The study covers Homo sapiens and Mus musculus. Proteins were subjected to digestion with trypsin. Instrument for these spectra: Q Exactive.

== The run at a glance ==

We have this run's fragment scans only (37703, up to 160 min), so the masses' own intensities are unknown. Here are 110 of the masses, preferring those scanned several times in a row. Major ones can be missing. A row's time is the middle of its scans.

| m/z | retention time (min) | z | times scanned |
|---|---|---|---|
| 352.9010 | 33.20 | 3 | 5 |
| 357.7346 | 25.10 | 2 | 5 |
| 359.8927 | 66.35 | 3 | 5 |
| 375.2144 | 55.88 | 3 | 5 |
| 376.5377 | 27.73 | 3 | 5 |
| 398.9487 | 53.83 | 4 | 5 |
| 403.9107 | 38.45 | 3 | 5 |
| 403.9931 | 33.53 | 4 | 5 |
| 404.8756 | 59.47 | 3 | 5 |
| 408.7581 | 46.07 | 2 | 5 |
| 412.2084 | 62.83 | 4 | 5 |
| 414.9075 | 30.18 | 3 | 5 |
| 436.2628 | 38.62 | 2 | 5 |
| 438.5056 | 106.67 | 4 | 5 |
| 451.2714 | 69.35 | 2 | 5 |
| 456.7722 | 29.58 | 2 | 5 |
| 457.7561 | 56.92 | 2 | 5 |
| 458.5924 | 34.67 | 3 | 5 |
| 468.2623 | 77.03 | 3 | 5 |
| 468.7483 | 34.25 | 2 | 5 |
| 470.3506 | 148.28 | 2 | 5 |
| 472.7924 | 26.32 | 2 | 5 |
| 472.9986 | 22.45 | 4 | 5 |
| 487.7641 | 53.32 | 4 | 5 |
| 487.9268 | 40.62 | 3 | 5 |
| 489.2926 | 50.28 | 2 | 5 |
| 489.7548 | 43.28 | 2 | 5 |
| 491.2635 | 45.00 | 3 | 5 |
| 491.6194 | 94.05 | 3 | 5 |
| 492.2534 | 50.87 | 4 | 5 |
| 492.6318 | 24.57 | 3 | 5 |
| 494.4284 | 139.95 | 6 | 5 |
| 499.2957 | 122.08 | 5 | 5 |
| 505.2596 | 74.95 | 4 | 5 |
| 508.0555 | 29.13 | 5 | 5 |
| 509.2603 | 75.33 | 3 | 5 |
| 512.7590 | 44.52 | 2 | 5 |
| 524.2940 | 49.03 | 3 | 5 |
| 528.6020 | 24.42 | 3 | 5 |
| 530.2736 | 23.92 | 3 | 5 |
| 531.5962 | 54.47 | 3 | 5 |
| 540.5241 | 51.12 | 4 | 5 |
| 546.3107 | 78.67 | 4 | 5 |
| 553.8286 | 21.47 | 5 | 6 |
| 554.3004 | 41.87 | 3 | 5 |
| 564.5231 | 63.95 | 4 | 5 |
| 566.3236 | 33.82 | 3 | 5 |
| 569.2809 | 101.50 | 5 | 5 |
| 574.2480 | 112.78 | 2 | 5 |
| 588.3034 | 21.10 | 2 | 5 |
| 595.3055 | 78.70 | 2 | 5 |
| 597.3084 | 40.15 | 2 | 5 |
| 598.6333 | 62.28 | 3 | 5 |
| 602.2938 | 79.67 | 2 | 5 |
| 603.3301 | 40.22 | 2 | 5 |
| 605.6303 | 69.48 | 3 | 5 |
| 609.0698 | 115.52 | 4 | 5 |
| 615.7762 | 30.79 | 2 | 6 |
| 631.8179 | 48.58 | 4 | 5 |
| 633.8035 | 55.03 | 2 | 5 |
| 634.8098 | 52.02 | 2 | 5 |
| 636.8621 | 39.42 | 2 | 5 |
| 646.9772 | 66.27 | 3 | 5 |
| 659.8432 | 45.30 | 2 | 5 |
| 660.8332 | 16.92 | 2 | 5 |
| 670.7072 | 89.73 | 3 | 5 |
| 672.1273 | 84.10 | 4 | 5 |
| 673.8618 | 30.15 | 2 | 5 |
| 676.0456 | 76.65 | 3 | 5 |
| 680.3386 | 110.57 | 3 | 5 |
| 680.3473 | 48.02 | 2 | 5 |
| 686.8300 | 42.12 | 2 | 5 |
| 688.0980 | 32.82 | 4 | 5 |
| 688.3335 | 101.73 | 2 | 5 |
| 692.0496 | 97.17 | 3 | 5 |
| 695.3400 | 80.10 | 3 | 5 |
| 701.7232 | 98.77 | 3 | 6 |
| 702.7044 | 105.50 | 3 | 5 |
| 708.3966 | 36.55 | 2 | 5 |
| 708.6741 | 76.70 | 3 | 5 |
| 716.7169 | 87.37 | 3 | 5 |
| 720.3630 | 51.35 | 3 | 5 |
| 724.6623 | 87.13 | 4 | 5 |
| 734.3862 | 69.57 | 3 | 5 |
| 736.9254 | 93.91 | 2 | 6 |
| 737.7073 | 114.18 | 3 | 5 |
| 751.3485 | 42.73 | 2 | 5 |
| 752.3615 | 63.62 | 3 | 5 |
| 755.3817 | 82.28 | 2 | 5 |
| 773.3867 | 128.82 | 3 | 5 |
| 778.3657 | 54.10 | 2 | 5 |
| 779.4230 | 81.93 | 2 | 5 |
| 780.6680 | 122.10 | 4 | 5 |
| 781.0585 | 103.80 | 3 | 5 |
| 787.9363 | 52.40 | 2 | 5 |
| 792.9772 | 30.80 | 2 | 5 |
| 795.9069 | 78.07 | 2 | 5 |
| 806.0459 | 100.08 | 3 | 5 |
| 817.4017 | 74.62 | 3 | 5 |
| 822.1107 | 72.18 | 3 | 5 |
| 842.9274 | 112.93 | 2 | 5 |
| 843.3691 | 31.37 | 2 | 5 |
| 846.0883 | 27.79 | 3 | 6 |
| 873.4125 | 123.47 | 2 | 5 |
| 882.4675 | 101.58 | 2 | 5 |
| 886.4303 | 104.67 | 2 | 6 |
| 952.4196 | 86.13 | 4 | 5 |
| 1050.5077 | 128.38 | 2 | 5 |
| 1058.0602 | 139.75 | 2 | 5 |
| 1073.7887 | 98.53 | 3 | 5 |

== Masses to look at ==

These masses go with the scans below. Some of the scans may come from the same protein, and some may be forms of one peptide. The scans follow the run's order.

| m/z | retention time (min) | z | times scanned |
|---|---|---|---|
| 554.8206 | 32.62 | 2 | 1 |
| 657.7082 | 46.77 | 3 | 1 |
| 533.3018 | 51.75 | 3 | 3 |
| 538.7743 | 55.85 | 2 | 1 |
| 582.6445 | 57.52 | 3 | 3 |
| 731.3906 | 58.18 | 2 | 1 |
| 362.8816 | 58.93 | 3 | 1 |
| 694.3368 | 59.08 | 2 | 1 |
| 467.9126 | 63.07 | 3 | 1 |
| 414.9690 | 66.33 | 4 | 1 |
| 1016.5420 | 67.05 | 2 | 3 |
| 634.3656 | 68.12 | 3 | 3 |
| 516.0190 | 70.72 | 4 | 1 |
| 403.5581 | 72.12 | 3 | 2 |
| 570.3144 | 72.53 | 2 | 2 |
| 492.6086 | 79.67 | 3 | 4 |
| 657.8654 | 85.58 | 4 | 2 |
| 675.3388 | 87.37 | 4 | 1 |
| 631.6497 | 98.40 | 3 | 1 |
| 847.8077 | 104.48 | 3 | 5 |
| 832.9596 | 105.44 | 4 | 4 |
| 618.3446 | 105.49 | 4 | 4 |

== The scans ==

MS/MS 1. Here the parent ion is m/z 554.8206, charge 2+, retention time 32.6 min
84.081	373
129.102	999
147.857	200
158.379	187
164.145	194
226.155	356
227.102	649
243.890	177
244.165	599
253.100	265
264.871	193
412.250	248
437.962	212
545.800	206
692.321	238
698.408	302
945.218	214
Likeliest peptide: PELAKSAPAPK (fairly confident)
Marked peaks:
129.102,y1-H2O
227.102,b2
244.165,y2
84.081,Imm-K-NH3
226.155,y2-H2O
698.408,y7
412.250,y4

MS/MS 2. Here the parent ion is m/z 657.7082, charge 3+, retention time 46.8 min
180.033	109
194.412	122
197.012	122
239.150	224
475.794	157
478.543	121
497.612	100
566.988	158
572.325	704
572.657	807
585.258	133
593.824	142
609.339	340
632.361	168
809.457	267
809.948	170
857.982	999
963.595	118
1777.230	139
Likeliest peptide: KQPPKEPSEVPTPKRPR (fairly confident)
Marked peaks:
857.982,y15++
572.657,y15+++ isotope
572.325,y15+++
809.457,y14++
239.150,b2-H2O
632.361,y11++
475.794,y8++

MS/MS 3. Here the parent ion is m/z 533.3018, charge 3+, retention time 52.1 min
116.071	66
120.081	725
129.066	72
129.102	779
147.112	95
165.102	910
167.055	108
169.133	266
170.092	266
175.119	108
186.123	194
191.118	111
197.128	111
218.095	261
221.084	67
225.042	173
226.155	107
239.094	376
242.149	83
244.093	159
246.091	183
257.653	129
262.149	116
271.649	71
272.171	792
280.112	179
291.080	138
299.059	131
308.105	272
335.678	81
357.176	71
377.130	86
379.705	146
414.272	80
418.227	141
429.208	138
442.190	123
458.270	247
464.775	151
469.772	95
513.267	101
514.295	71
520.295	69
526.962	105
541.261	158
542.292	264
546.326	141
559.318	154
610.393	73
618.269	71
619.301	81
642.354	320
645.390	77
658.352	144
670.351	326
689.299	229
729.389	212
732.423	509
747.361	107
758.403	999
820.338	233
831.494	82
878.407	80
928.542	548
Likeliest peptide: GKGGEIQPVSVKVGDK (confident)
Marked peaks:
129.102,y1-H2O
928.542,y9
732.423,y7
670.351,b7
642.354,a7
542.292,b6
186.123,b2
244.093,internal GGE
464.775,y9++
546.326,y5
418.227,y4
429.208,b5
147.112,y1
831.494,y8
335.678,b7++
414.272,internal VSVK
645.390,y6
610.393,internal PVSVKV
514.295,a6
271.649,b6++
357.176,internal GGEI
520.295,y10-NH3++

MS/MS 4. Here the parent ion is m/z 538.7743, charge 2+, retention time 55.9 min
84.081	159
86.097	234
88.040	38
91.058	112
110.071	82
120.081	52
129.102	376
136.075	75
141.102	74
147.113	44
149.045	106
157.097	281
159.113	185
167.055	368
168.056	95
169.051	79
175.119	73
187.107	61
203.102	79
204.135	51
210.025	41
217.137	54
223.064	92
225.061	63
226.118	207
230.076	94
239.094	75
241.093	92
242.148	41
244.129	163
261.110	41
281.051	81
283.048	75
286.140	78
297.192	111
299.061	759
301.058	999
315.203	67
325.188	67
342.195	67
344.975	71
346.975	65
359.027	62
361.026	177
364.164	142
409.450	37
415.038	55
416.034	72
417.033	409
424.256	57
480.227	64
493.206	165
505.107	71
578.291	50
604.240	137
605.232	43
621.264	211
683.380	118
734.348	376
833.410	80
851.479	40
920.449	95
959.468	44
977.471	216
Likeliest peptide: VGSVLQEGCGK (confident)
Marked peaks:
129.102,a2
734.348,y7
157.097,b2
86.097,Imm-L/I
977.471,y10
621.264,y6
226.118,b3-H2O
493.206,y5
244.129,b3
84.081,Imm-K-NH3
364.164,y4
604.240,y6-NH3
920.449,y9
833.410,y8
325.188,b4-H2O
187.107,y2-NH3
204.135,y2
147.113,y1
959.468,y10-H2O

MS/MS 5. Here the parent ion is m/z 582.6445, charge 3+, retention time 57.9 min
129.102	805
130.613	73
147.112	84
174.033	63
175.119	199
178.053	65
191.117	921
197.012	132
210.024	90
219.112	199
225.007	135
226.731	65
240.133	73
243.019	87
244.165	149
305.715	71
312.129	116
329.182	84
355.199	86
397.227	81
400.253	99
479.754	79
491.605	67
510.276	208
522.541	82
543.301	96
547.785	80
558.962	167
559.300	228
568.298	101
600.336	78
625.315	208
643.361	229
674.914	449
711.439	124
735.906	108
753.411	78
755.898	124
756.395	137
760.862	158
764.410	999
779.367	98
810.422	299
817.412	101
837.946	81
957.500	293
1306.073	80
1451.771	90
Likeliest peptide: AFGGQSLKFGKGGQAHR (confident)
Marked peaks:
764.410,y15++
191.117,a2
957.500,y9
643.361,y12++
559.300,y16+++ isotope
625.315,y6
175.119,y1
219.112,b2
558.962,y16+++
756.395,y15-NH3++ isotope
755.898,y15-NH3++
735.906,y14++
568.298,y5
543.301,y10++
329.182,internal QSL
837.946,y16++
753.411,y7

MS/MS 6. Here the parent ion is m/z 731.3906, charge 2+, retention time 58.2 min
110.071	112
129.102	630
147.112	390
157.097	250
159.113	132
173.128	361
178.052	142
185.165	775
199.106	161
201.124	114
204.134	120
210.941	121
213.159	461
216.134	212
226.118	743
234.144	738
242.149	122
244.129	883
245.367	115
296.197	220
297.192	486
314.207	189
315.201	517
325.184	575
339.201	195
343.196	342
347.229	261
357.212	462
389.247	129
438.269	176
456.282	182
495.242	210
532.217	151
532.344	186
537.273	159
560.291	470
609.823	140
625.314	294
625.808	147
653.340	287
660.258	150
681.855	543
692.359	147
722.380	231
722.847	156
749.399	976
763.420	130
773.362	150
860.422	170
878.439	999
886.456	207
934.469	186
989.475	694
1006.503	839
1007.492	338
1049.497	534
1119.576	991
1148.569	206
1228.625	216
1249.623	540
Against scan 4, this peptide measures about 385.23 Da heavier. Recurring here: that scan's b2, b3 and y1. Shifted by that mass: scan 4's y4 to 749.399 (y7 here), y5 to 878.439 (y8 here), y6 to 1006.503 (y9 here), y7 to 1119.576 (y10 here).
Likeliest peptide: VGSVLQEGC[+57.0215]GKISK (confident)
Marked peaks:
878.439,y8
1119.576,y10
749.399,y7
244.129,b3
1006.503,y9
185.165,internal VL-CO
226.118,b3-H2O
234.144,y2
989.475,y9-NH3
129.102,a2
325.184,b4-H2O
681.855,y13++
315.201,a4
560.291,y10++
357.212,internal GSVL
213.159,internal VL
147.112,y1
173.128,internal IS-CO
343.196,b4
653.340,y12++
347.229,y3
157.097,b2
722.380,precursor-H2O++
1228.625,b12
216.134,a3
495.242,y9-NH3++
532.344,y5
456.282,b5
438.269,b5-H2O
860.422,y8-H2O
609.823,y11++
242.149,internal LQ
201.124,internal IS

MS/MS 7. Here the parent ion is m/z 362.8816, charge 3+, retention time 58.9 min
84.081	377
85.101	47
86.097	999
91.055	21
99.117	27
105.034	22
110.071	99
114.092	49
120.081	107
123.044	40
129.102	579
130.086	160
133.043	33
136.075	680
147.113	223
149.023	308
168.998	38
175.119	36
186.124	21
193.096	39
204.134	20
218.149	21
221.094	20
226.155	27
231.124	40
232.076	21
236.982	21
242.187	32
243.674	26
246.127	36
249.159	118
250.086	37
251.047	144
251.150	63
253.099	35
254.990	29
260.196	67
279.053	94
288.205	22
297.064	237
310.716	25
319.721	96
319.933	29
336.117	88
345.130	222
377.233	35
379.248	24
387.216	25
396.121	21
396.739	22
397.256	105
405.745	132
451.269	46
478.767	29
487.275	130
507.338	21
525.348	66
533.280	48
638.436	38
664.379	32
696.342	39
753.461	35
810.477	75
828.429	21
Likeliest peptide: LYGDLKHLK (confident)
Marked peaks:
86.097,Imm-L/I
136.075,Imm-Y
129.102,y1-H2O
84.081,Imm-K-NH3
147.113,y1
130.086,y1-NH3
405.745,y7++
487.275,y8++
249.159,a2
397.256,y3
110.071,Imm-H
319.721,y5++
336.117,internal YGD
810.477,y7
260.196,y2
525.348,y4
251.150,internal HL
638.436,y5
753.461,y6
377.233,y6++
242.187,y2-H2O
478.767,y8-NH3++
396.739,y7-H2O++
507.338,y4-H2O

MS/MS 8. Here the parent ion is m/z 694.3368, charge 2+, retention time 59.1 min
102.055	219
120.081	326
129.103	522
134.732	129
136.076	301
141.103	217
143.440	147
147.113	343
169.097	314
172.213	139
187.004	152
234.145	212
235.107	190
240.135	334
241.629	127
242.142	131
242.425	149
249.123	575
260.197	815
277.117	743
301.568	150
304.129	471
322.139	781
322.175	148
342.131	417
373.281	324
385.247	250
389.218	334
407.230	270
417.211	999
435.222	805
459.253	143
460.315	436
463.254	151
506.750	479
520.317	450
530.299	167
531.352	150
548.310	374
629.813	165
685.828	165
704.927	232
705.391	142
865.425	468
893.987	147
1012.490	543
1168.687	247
Likeliest peptide: EFVFC[+57.0215]NKTQSK (confident)
Marked peaks:
277.117,b2
249.123,a2
1012.490,y8
129.103,y1-H2O
506.750,y8++
865.425,y7
147.113,y1
120.081,Imm-F
102.055,a1
234.145,y2
629.813,y10++
685.828,precursor-NH3++
463.254,y4
705.391,y6

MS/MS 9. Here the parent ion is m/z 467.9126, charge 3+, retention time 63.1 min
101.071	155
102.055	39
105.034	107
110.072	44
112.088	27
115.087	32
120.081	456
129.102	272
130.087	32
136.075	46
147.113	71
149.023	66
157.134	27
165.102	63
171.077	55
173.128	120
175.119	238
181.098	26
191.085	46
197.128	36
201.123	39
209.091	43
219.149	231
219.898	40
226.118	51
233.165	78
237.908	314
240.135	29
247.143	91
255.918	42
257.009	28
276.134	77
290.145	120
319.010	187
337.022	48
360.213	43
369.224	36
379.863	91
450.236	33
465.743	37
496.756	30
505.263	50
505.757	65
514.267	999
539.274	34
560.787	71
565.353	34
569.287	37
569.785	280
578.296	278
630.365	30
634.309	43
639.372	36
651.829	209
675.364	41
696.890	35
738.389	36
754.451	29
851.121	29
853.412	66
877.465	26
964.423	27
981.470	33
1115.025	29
Likeliest peptide: VFQPQNLREDR (confident)
Marked peaks:
514.267,y8++
120.081,Imm-F
569.785,y9-NH3++
578.296,y9++
175.119,y1
219.149,a2
651.829,y10++
101.071,Imm-Q
290.145,y2
247.143,b2
276.134,internal FQ
505.757,y8-NH3++
226.118,internal QP
505.263,y8-H2O++
102.055,Imm-E
465.743,y7++
569.287,y9-H2O++
738.389,internal PQNLRE
112.088,Imm-R-NH3

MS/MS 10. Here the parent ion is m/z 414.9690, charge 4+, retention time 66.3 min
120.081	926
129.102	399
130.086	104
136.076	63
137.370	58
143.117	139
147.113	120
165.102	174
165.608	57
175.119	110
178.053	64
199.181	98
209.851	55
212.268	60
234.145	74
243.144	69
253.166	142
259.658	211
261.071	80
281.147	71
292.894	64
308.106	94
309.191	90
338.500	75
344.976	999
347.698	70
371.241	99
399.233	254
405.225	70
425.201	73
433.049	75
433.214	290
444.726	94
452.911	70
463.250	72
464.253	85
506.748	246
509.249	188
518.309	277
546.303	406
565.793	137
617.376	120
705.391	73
Compared with scan 8, this peptide measures about 269.19 Da heavier. Shared peaks include that scan's y1, y2, y4, y6 and y8++. Shifted by that mass: scan 8's b2 to 546.303 (b4 here).
Likeliest peptide: LREFVFC[+57.0215]NKTQSK (confident)
Marked peaks:
120.081,Imm-F
546.303,b4
129.102,y1-H2O
433.214,y7++
518.309,a4
399.233,b3
506.748,y8++
253.166,b2-NH3
147.113,y1
130.086,y1-NH3
371.241,a3
234.145,y2
705.391,y6
463.250,y4

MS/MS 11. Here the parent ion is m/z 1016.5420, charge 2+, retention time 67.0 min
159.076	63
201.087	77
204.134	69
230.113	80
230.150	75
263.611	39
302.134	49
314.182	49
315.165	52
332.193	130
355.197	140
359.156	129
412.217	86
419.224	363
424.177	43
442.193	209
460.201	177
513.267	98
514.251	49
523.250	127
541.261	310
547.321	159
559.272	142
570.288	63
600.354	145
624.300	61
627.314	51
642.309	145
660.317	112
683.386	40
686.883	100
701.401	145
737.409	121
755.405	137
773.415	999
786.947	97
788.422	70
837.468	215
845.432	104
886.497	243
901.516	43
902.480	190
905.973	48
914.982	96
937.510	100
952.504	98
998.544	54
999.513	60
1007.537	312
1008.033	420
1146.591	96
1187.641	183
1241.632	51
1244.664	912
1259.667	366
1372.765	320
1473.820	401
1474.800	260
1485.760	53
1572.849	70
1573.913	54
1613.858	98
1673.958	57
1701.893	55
Likeliest peptide: SAAETVTKGGIMLPEKSQGK (confident)
Marked peaks:
773.415,y7
1244.664,y12
1008.033,precursor-NH3++
1473.820,y14
1259.667,b13
419.224,y4
1372.765,y13
1007.537,precursor-H2O++
541.261,b6-H2O
886.497,y8
837.468,y16++
442.193,b5-H2O
1187.641,y11
460.201,b5
547.321,y5
642.309,b7-H2O
559.272,b6
355.197,internal PEK
755.405,y7-H2O
332.193,y3
359.156,b4
737.409,y14++
660.317,b7
845.432,b9
937.510,y18++
686.883,y13++
1613.858,b16
786.947,y15++
914.982,b18++
1146.591,b12
230.113,b3
201.087,internal AE
230.150,internal TK
788.422,b8
204.134,y2
570.288,internal PEKSQ
159.076,b2
999.513,y9-H2O
1485.760,b15
315.165,y3-NH3
627.314,internal PEKSQG
302.134,internal AET
314.182,y3-H2O
905.973,b18-H2O++

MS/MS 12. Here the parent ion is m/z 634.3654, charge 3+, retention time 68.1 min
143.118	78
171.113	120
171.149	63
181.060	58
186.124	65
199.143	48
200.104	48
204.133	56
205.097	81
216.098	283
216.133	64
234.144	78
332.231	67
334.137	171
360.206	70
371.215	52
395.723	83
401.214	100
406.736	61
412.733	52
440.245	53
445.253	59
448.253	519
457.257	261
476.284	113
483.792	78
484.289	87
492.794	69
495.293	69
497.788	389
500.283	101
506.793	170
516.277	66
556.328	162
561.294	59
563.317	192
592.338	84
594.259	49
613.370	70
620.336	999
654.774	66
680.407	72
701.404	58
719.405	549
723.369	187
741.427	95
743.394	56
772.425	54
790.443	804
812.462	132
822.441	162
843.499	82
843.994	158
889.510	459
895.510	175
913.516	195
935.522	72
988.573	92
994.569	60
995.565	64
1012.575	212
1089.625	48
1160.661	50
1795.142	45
Likeliest peptide: SQGKVLQATVVAVGSGSKGK (confident)
Marked peaks:
620.336,y7
790.443,y9
719.405,y8
448.253,b9-H2O++
889.510,y10
497.788,b10-H2O++
216.098,b2
457.257,b9++
1012.575,b10
913.516,b9
563.317,y6
895.510,b9-H2O
506.793,b10++
556.328,b11++
843.994,y18++ isotope
812.462,b8
171.113,internal VA
476.284,y5
500.283,b5
401.214,b4
741.427,b7
988.573,y11
395.723,y9++
843.499,y18++
143.118,internal VA-CO
613.370,b6
360.206,y8++
332.231,y3
186.124,y2-H2O
216.133,internal SK
995.565,b10-NH3
171.149,internal VV-CO
406.736,b8++
994.569,b10-H2O
445.253,y10++
701.404,y15++
204.133,y2
772.425,y9-H2O
371.215,b7++
1160.661,y13
1089.625,y12
200.104,internal QA
199.143,internal VV

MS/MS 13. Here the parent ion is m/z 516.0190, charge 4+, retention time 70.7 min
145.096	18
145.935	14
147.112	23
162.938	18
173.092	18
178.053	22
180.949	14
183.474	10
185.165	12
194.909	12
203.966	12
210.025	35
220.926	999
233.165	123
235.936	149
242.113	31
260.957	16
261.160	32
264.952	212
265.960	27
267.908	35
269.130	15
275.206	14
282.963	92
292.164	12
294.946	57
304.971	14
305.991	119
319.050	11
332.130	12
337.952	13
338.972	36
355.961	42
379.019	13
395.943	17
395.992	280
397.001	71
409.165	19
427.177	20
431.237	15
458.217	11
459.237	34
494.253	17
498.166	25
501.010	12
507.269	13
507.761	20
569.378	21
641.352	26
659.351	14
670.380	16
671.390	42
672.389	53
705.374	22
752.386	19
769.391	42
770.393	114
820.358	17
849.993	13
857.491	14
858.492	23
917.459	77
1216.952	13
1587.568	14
Likeliest peptide: none found

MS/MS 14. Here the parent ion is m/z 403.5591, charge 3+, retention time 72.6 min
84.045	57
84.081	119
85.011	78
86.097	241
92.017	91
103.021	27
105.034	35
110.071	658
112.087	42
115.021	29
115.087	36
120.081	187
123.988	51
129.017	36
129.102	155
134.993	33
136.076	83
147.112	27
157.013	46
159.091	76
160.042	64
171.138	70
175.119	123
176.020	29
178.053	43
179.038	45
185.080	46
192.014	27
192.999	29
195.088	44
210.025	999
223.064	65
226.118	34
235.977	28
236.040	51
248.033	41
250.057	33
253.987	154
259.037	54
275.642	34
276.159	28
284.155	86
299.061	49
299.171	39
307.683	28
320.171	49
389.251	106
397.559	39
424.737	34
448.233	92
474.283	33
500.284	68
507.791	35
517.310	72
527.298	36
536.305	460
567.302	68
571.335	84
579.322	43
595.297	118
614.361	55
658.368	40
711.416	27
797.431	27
Likeliest peptide: HGSIRSPLWR (confident)
Marked peaks:
110.071,Imm-H
536.305,y9++
86.097,Imm-L/I
175.119,y1
571.335,y4
159.091,Imm-W
195.088,b2
112.087,Imm-R-NH3
658.368,y5
397.559,precursor-H2O+++
527.298,y9-H2O++
507.791,y8++
424.737,b8++
474.283,y3
276.159,b5++

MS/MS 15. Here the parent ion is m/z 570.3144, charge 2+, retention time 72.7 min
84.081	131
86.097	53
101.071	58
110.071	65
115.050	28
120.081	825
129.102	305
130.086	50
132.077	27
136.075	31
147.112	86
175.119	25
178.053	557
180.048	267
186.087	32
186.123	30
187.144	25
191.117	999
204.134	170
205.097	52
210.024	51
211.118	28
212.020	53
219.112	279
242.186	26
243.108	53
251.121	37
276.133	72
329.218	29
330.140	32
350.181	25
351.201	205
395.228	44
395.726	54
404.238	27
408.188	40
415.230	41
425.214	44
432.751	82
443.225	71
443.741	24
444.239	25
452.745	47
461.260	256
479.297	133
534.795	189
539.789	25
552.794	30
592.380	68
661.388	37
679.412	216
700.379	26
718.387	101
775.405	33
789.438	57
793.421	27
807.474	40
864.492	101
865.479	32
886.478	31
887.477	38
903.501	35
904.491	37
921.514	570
Against scan 5, this peptide measures about 606.30 Da lighter. Shared peaks include scan 5's b2. Shifted by that mass, divided by the ion's charge: that scan's y7 to 147.112 (y1 here), y9 to 351.201 (y3 here), y14++ to 432.751 (y8++ here), y15++ to 461.260 (y9++ here), y16++ to 534.795 (y10++ here).
Likeliest peptide: AFGGQSLKFGK (confident)
Marked peaks:
191.117,a2
120.081,Imm-F
921.514,y9
129.102,y1-H2O
219.112,b2
461.260,y9++
679.412,y6
351.201,y3
534.795,y10++
204.134,y2
479.297,y4
84.081,Imm-K-NH3
864.492,y8
147.112,y1
432.751,y8++
276.133,b3
592.380,y5
101.071,Imm-Q
395.726,y7-NH3++
86.097,Imm-L/I
243.108,internal GGQ
205.097,internal FG
130.086,y1-NH3
452.745,y9-NH3++
807.474,y7
904.491,y9-NH3
903.501,y9-H2O
186.087,internal GQ
330.140,internal GGQS
186.123,y2-H2O
329.218,internal SLK
115.050,internal GG
404.238,y7++
242.186,internal LK

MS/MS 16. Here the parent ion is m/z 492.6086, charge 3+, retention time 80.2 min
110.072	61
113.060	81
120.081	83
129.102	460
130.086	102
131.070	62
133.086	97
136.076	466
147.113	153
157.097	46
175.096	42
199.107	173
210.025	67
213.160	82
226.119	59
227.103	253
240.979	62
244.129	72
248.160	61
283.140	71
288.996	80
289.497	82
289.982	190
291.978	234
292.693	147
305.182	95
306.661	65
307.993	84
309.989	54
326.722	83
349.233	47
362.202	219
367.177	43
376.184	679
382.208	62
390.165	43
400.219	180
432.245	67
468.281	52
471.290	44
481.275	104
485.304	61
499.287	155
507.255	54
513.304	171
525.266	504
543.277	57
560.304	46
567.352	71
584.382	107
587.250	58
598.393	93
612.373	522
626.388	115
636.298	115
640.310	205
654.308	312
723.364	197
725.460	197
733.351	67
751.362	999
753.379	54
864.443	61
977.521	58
Likeliest peptide: VGDKVLLPEYGGTK (confident)
Marked peaks:
751.362,y7
376.184,y7++
612.373,b6
525.266,y5
136.076,Imm-Y
129.102,a2
654.308,y6
227.103,internal PE
362.202,y4
725.460,b7
400.219,b4
199.107,internal PE-CO
499.287,b5
147.113,y1
636.298,y6-H2O
481.275,b5-H2O
130.086,y1-NH3
305.182,y3
213.160,internal VL
244.129,a3
733.351,y7-H2O
382.208,b4-H2O
864.443,y8
248.160,y2
977.521,y9
507.255,y5-H2O
157.097,b2
471.290,a5
367.177,y7-H2O++
390.165,internal PEY

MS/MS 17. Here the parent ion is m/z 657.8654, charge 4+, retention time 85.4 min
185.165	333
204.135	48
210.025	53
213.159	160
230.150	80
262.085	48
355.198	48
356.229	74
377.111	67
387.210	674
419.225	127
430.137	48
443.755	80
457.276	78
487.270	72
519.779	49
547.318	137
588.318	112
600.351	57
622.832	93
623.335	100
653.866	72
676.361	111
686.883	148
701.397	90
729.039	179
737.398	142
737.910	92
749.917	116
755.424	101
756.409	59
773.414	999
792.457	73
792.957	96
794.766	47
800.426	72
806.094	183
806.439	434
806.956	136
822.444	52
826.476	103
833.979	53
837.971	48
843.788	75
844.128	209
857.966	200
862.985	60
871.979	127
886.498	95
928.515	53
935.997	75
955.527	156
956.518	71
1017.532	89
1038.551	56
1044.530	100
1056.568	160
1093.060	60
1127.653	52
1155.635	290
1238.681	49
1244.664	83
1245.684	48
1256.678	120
Against scan 11, this peptide measures about 596.36 Da heavier. Shared peaks include that scan's y2, y4, y5, y7, y8, y12, y13++ and y14++. Moved by the same mass: scan 11's b3 to 826.476 (b8 here), b4 to 955.527 (b9 here), b5 to 1056.568 (b10 here), b6 to 1155.635 (b11 here), b7 to 1256.678 (b12 here).
Likeliest peptide: VLVERSAAETVTKGGIMLPEKSQGK (confident)
Marked peaks:
773.414,y7
387.210,y7++
185.165,a2
1155.635,b11
844.128,y24+++ isotope
806.094,y23+++
213.159,b2
1056.568,b10
955.527,b9
686.883,y13++
737.398,y14++
547.318,y5
419.225,y4
871.979,b17++
1256.678,b12
749.917,b15++
676.361,y6
826.476,b8
623.335,y12++ isotope
886.498,y8
622.832,y12++
1017.532,y9
1244.664,y12
230.150,internal TK
443.755,y8++
843.788,y24+++
356.229,internal KGGI
1038.551,b10-H2O
928.515,b18++
1238.681,b12-H2O
519.779,b10-H2O++
355.198,internal PEK
204.135,y2

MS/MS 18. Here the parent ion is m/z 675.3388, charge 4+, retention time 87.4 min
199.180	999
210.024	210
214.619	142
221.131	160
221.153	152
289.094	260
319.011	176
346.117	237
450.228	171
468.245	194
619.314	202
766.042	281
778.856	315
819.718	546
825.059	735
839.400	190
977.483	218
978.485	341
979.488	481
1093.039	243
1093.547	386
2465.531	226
Likeliest peptide: no reliable match

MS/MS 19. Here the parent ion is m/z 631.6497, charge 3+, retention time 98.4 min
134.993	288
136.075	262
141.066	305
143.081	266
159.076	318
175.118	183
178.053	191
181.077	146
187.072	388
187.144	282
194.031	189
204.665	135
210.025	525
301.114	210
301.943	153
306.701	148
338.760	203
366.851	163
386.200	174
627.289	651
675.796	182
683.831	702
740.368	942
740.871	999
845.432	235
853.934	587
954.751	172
Likeliest peptide: GEGGILINSQGERFMER (fairly confident)
Marked peaks:
740.871,y12++ isotope
740.368,y12++
683.831,y11++
627.289,y10++
853.934,y15++
187.072,b2
159.076,a2
845.432,y15-NH3++
301.114,b4
175.118,y1

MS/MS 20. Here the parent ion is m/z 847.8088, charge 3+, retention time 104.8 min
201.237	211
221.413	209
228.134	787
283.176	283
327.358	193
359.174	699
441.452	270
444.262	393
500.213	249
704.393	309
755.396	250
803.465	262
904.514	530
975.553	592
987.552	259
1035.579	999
Likeliest peptide: GGIMLPEKSQGKVLQATVVAVGSGSK (fairly confident)
Marked peaks:
1035.579,y21++
228.134,b3
359.174,b4
975.553,y11
904.514,y10
704.393,y8
803.465,y9

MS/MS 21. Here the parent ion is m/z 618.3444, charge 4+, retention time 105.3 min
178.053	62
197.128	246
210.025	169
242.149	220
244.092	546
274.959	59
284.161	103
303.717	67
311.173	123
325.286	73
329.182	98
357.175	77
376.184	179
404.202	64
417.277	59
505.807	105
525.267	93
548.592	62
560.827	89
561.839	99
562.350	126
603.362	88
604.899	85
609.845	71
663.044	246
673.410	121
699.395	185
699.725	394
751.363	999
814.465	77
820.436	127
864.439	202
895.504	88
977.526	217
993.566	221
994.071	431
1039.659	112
Against scan 16, this peptide measures about 994.54 Da heavier. The peaks in common include scan 16's y5, y7, y7++, y8 and y9.
Likeliest peptide: GGEIQPVSVKVGDKVLLPEYGGTK (fairly confident)
Marked peaks:
751.363,y7
244.092,b3
994.071,y19++ isotope
197.128,internal PV
993.566,y19++
242.149,internal IQ
977.526,y9
864.439,y8
376.184,y7++
284.161,internal PVS
329.182,a4
525.267,y5
895.504,y17++
357.175,b4

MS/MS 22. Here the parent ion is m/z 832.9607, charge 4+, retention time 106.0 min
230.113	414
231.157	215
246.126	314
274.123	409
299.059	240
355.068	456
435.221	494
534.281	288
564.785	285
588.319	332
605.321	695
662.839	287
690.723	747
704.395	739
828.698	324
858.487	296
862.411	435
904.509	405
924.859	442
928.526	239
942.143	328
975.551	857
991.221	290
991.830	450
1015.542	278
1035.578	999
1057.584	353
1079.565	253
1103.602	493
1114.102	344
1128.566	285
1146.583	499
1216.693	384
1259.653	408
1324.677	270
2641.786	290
Compared with scan 20, the neutral mass is about 787.41 Da heavier. Recurring here: scan 20's y8, y10, y11 and y21++. Shifted by that mass: scan 20's b3 to 1015.542 (b11 here), b4 to 1146.583 (b12 here).
Likeliest peptide: SAAETVTKGGIMLPEKSQGKVLQATVVAVGSGSK (fairly confident)
Marked peaks:
1035.578,y21++
975.551,y11
690.723,y21+++
704.395,y8
605.321,y7
1146.583,b12
435.221,y5
1103.602,y12
230.113,b3
1259.653,b13
904.509,y10
1216.693,y13
1057.584,y32+++
828.698,precursor-NH3++++
858.487,y18++
534.281,y6
564.785,b12-H2O++
1128.566,b12-H2O
1015.542,b11

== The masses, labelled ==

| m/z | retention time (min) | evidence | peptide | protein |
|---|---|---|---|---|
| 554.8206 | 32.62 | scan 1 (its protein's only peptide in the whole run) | PELAKSAPAPK | H2BC13 (or a close relative) (rests on one peptide) |
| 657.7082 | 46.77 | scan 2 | KQPPKEPSEVPTPKRPR | High mobility group protein HMG-I/HMG-Y (Q3TVP0) |
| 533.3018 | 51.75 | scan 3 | GKGGEIQPVSVKVGDK | HSPE1 |
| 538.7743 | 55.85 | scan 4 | VGSVLQEGCGK | SDHA |
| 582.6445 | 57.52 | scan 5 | AFGGQSLKFGKGGQAHR | SDHA |
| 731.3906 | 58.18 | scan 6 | VGSVLQEGC[+57.0215]GKISK | SDHA |
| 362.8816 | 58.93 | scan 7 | LYGDLKHLK | SDHA |
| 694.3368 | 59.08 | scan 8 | EFVFC[+57.0215]NKTQSK | MRPL35 |
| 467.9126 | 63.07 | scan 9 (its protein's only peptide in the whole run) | VFQPQNLREDR | PARS2 (rests on one peptide) |
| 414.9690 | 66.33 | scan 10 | LREFVFC[+57.0215]NKTQSK | MRPL35 |
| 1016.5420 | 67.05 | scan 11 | SAAETVTKGGIMLPEKSQGK | HSPE1 |
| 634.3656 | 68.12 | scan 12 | SQGKVLQATVVAVGSGSKGK | HSPE1 |
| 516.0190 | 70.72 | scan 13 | unassigned | - |
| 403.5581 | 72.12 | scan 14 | HGSIRSPLWR | MRPL4 |
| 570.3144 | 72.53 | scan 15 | AFGGQSLKFGK | SDHA |
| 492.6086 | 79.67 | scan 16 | VGDKVLLPEYGGTK | HSPE1 |
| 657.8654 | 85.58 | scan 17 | VLVERSAAETVTKGGIMLPEKSQGK | HSPE1 |
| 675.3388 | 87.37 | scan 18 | unassigned | - |
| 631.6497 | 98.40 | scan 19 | GEGGILINSQGERFMER | SDHA |
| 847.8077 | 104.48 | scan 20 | GGIMLPEKSQGKVLQATVVAVGSGSK | HSPE1 |
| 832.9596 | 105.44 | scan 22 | SAAETVTKGGIMLPEKSQGKVLQATVVAVGSGSK | HSPE1 |
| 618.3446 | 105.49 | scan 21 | GGEIQPVSVKVGDKVLLPEYGGTK | HSPE1 |

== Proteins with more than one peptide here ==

- Scans 3, 11, 12, 16, 17, 20, 21 and 22: 8 peptides of 10 kDa heat shock protein, mitochondrial (HSPE1, P61604). These scans cover residues 16-80 of its 102 residues.
- Scans 4, 5, 6, 7, 15 and 19: 6 peptides of Succinate dehydrogenase [ubiquinone] flavoprotein subunit, mitochondrial (SDHA, P31040). These scans cover residues 172-188, 313-329 and 528-550 of its 664 residues.
- Scans 8 and 10: 2 peptides of Large ribosomal subunit protein bL35m (MRPL35, Q9NZE8). These scans cover residues 144-156 of its 188 residues.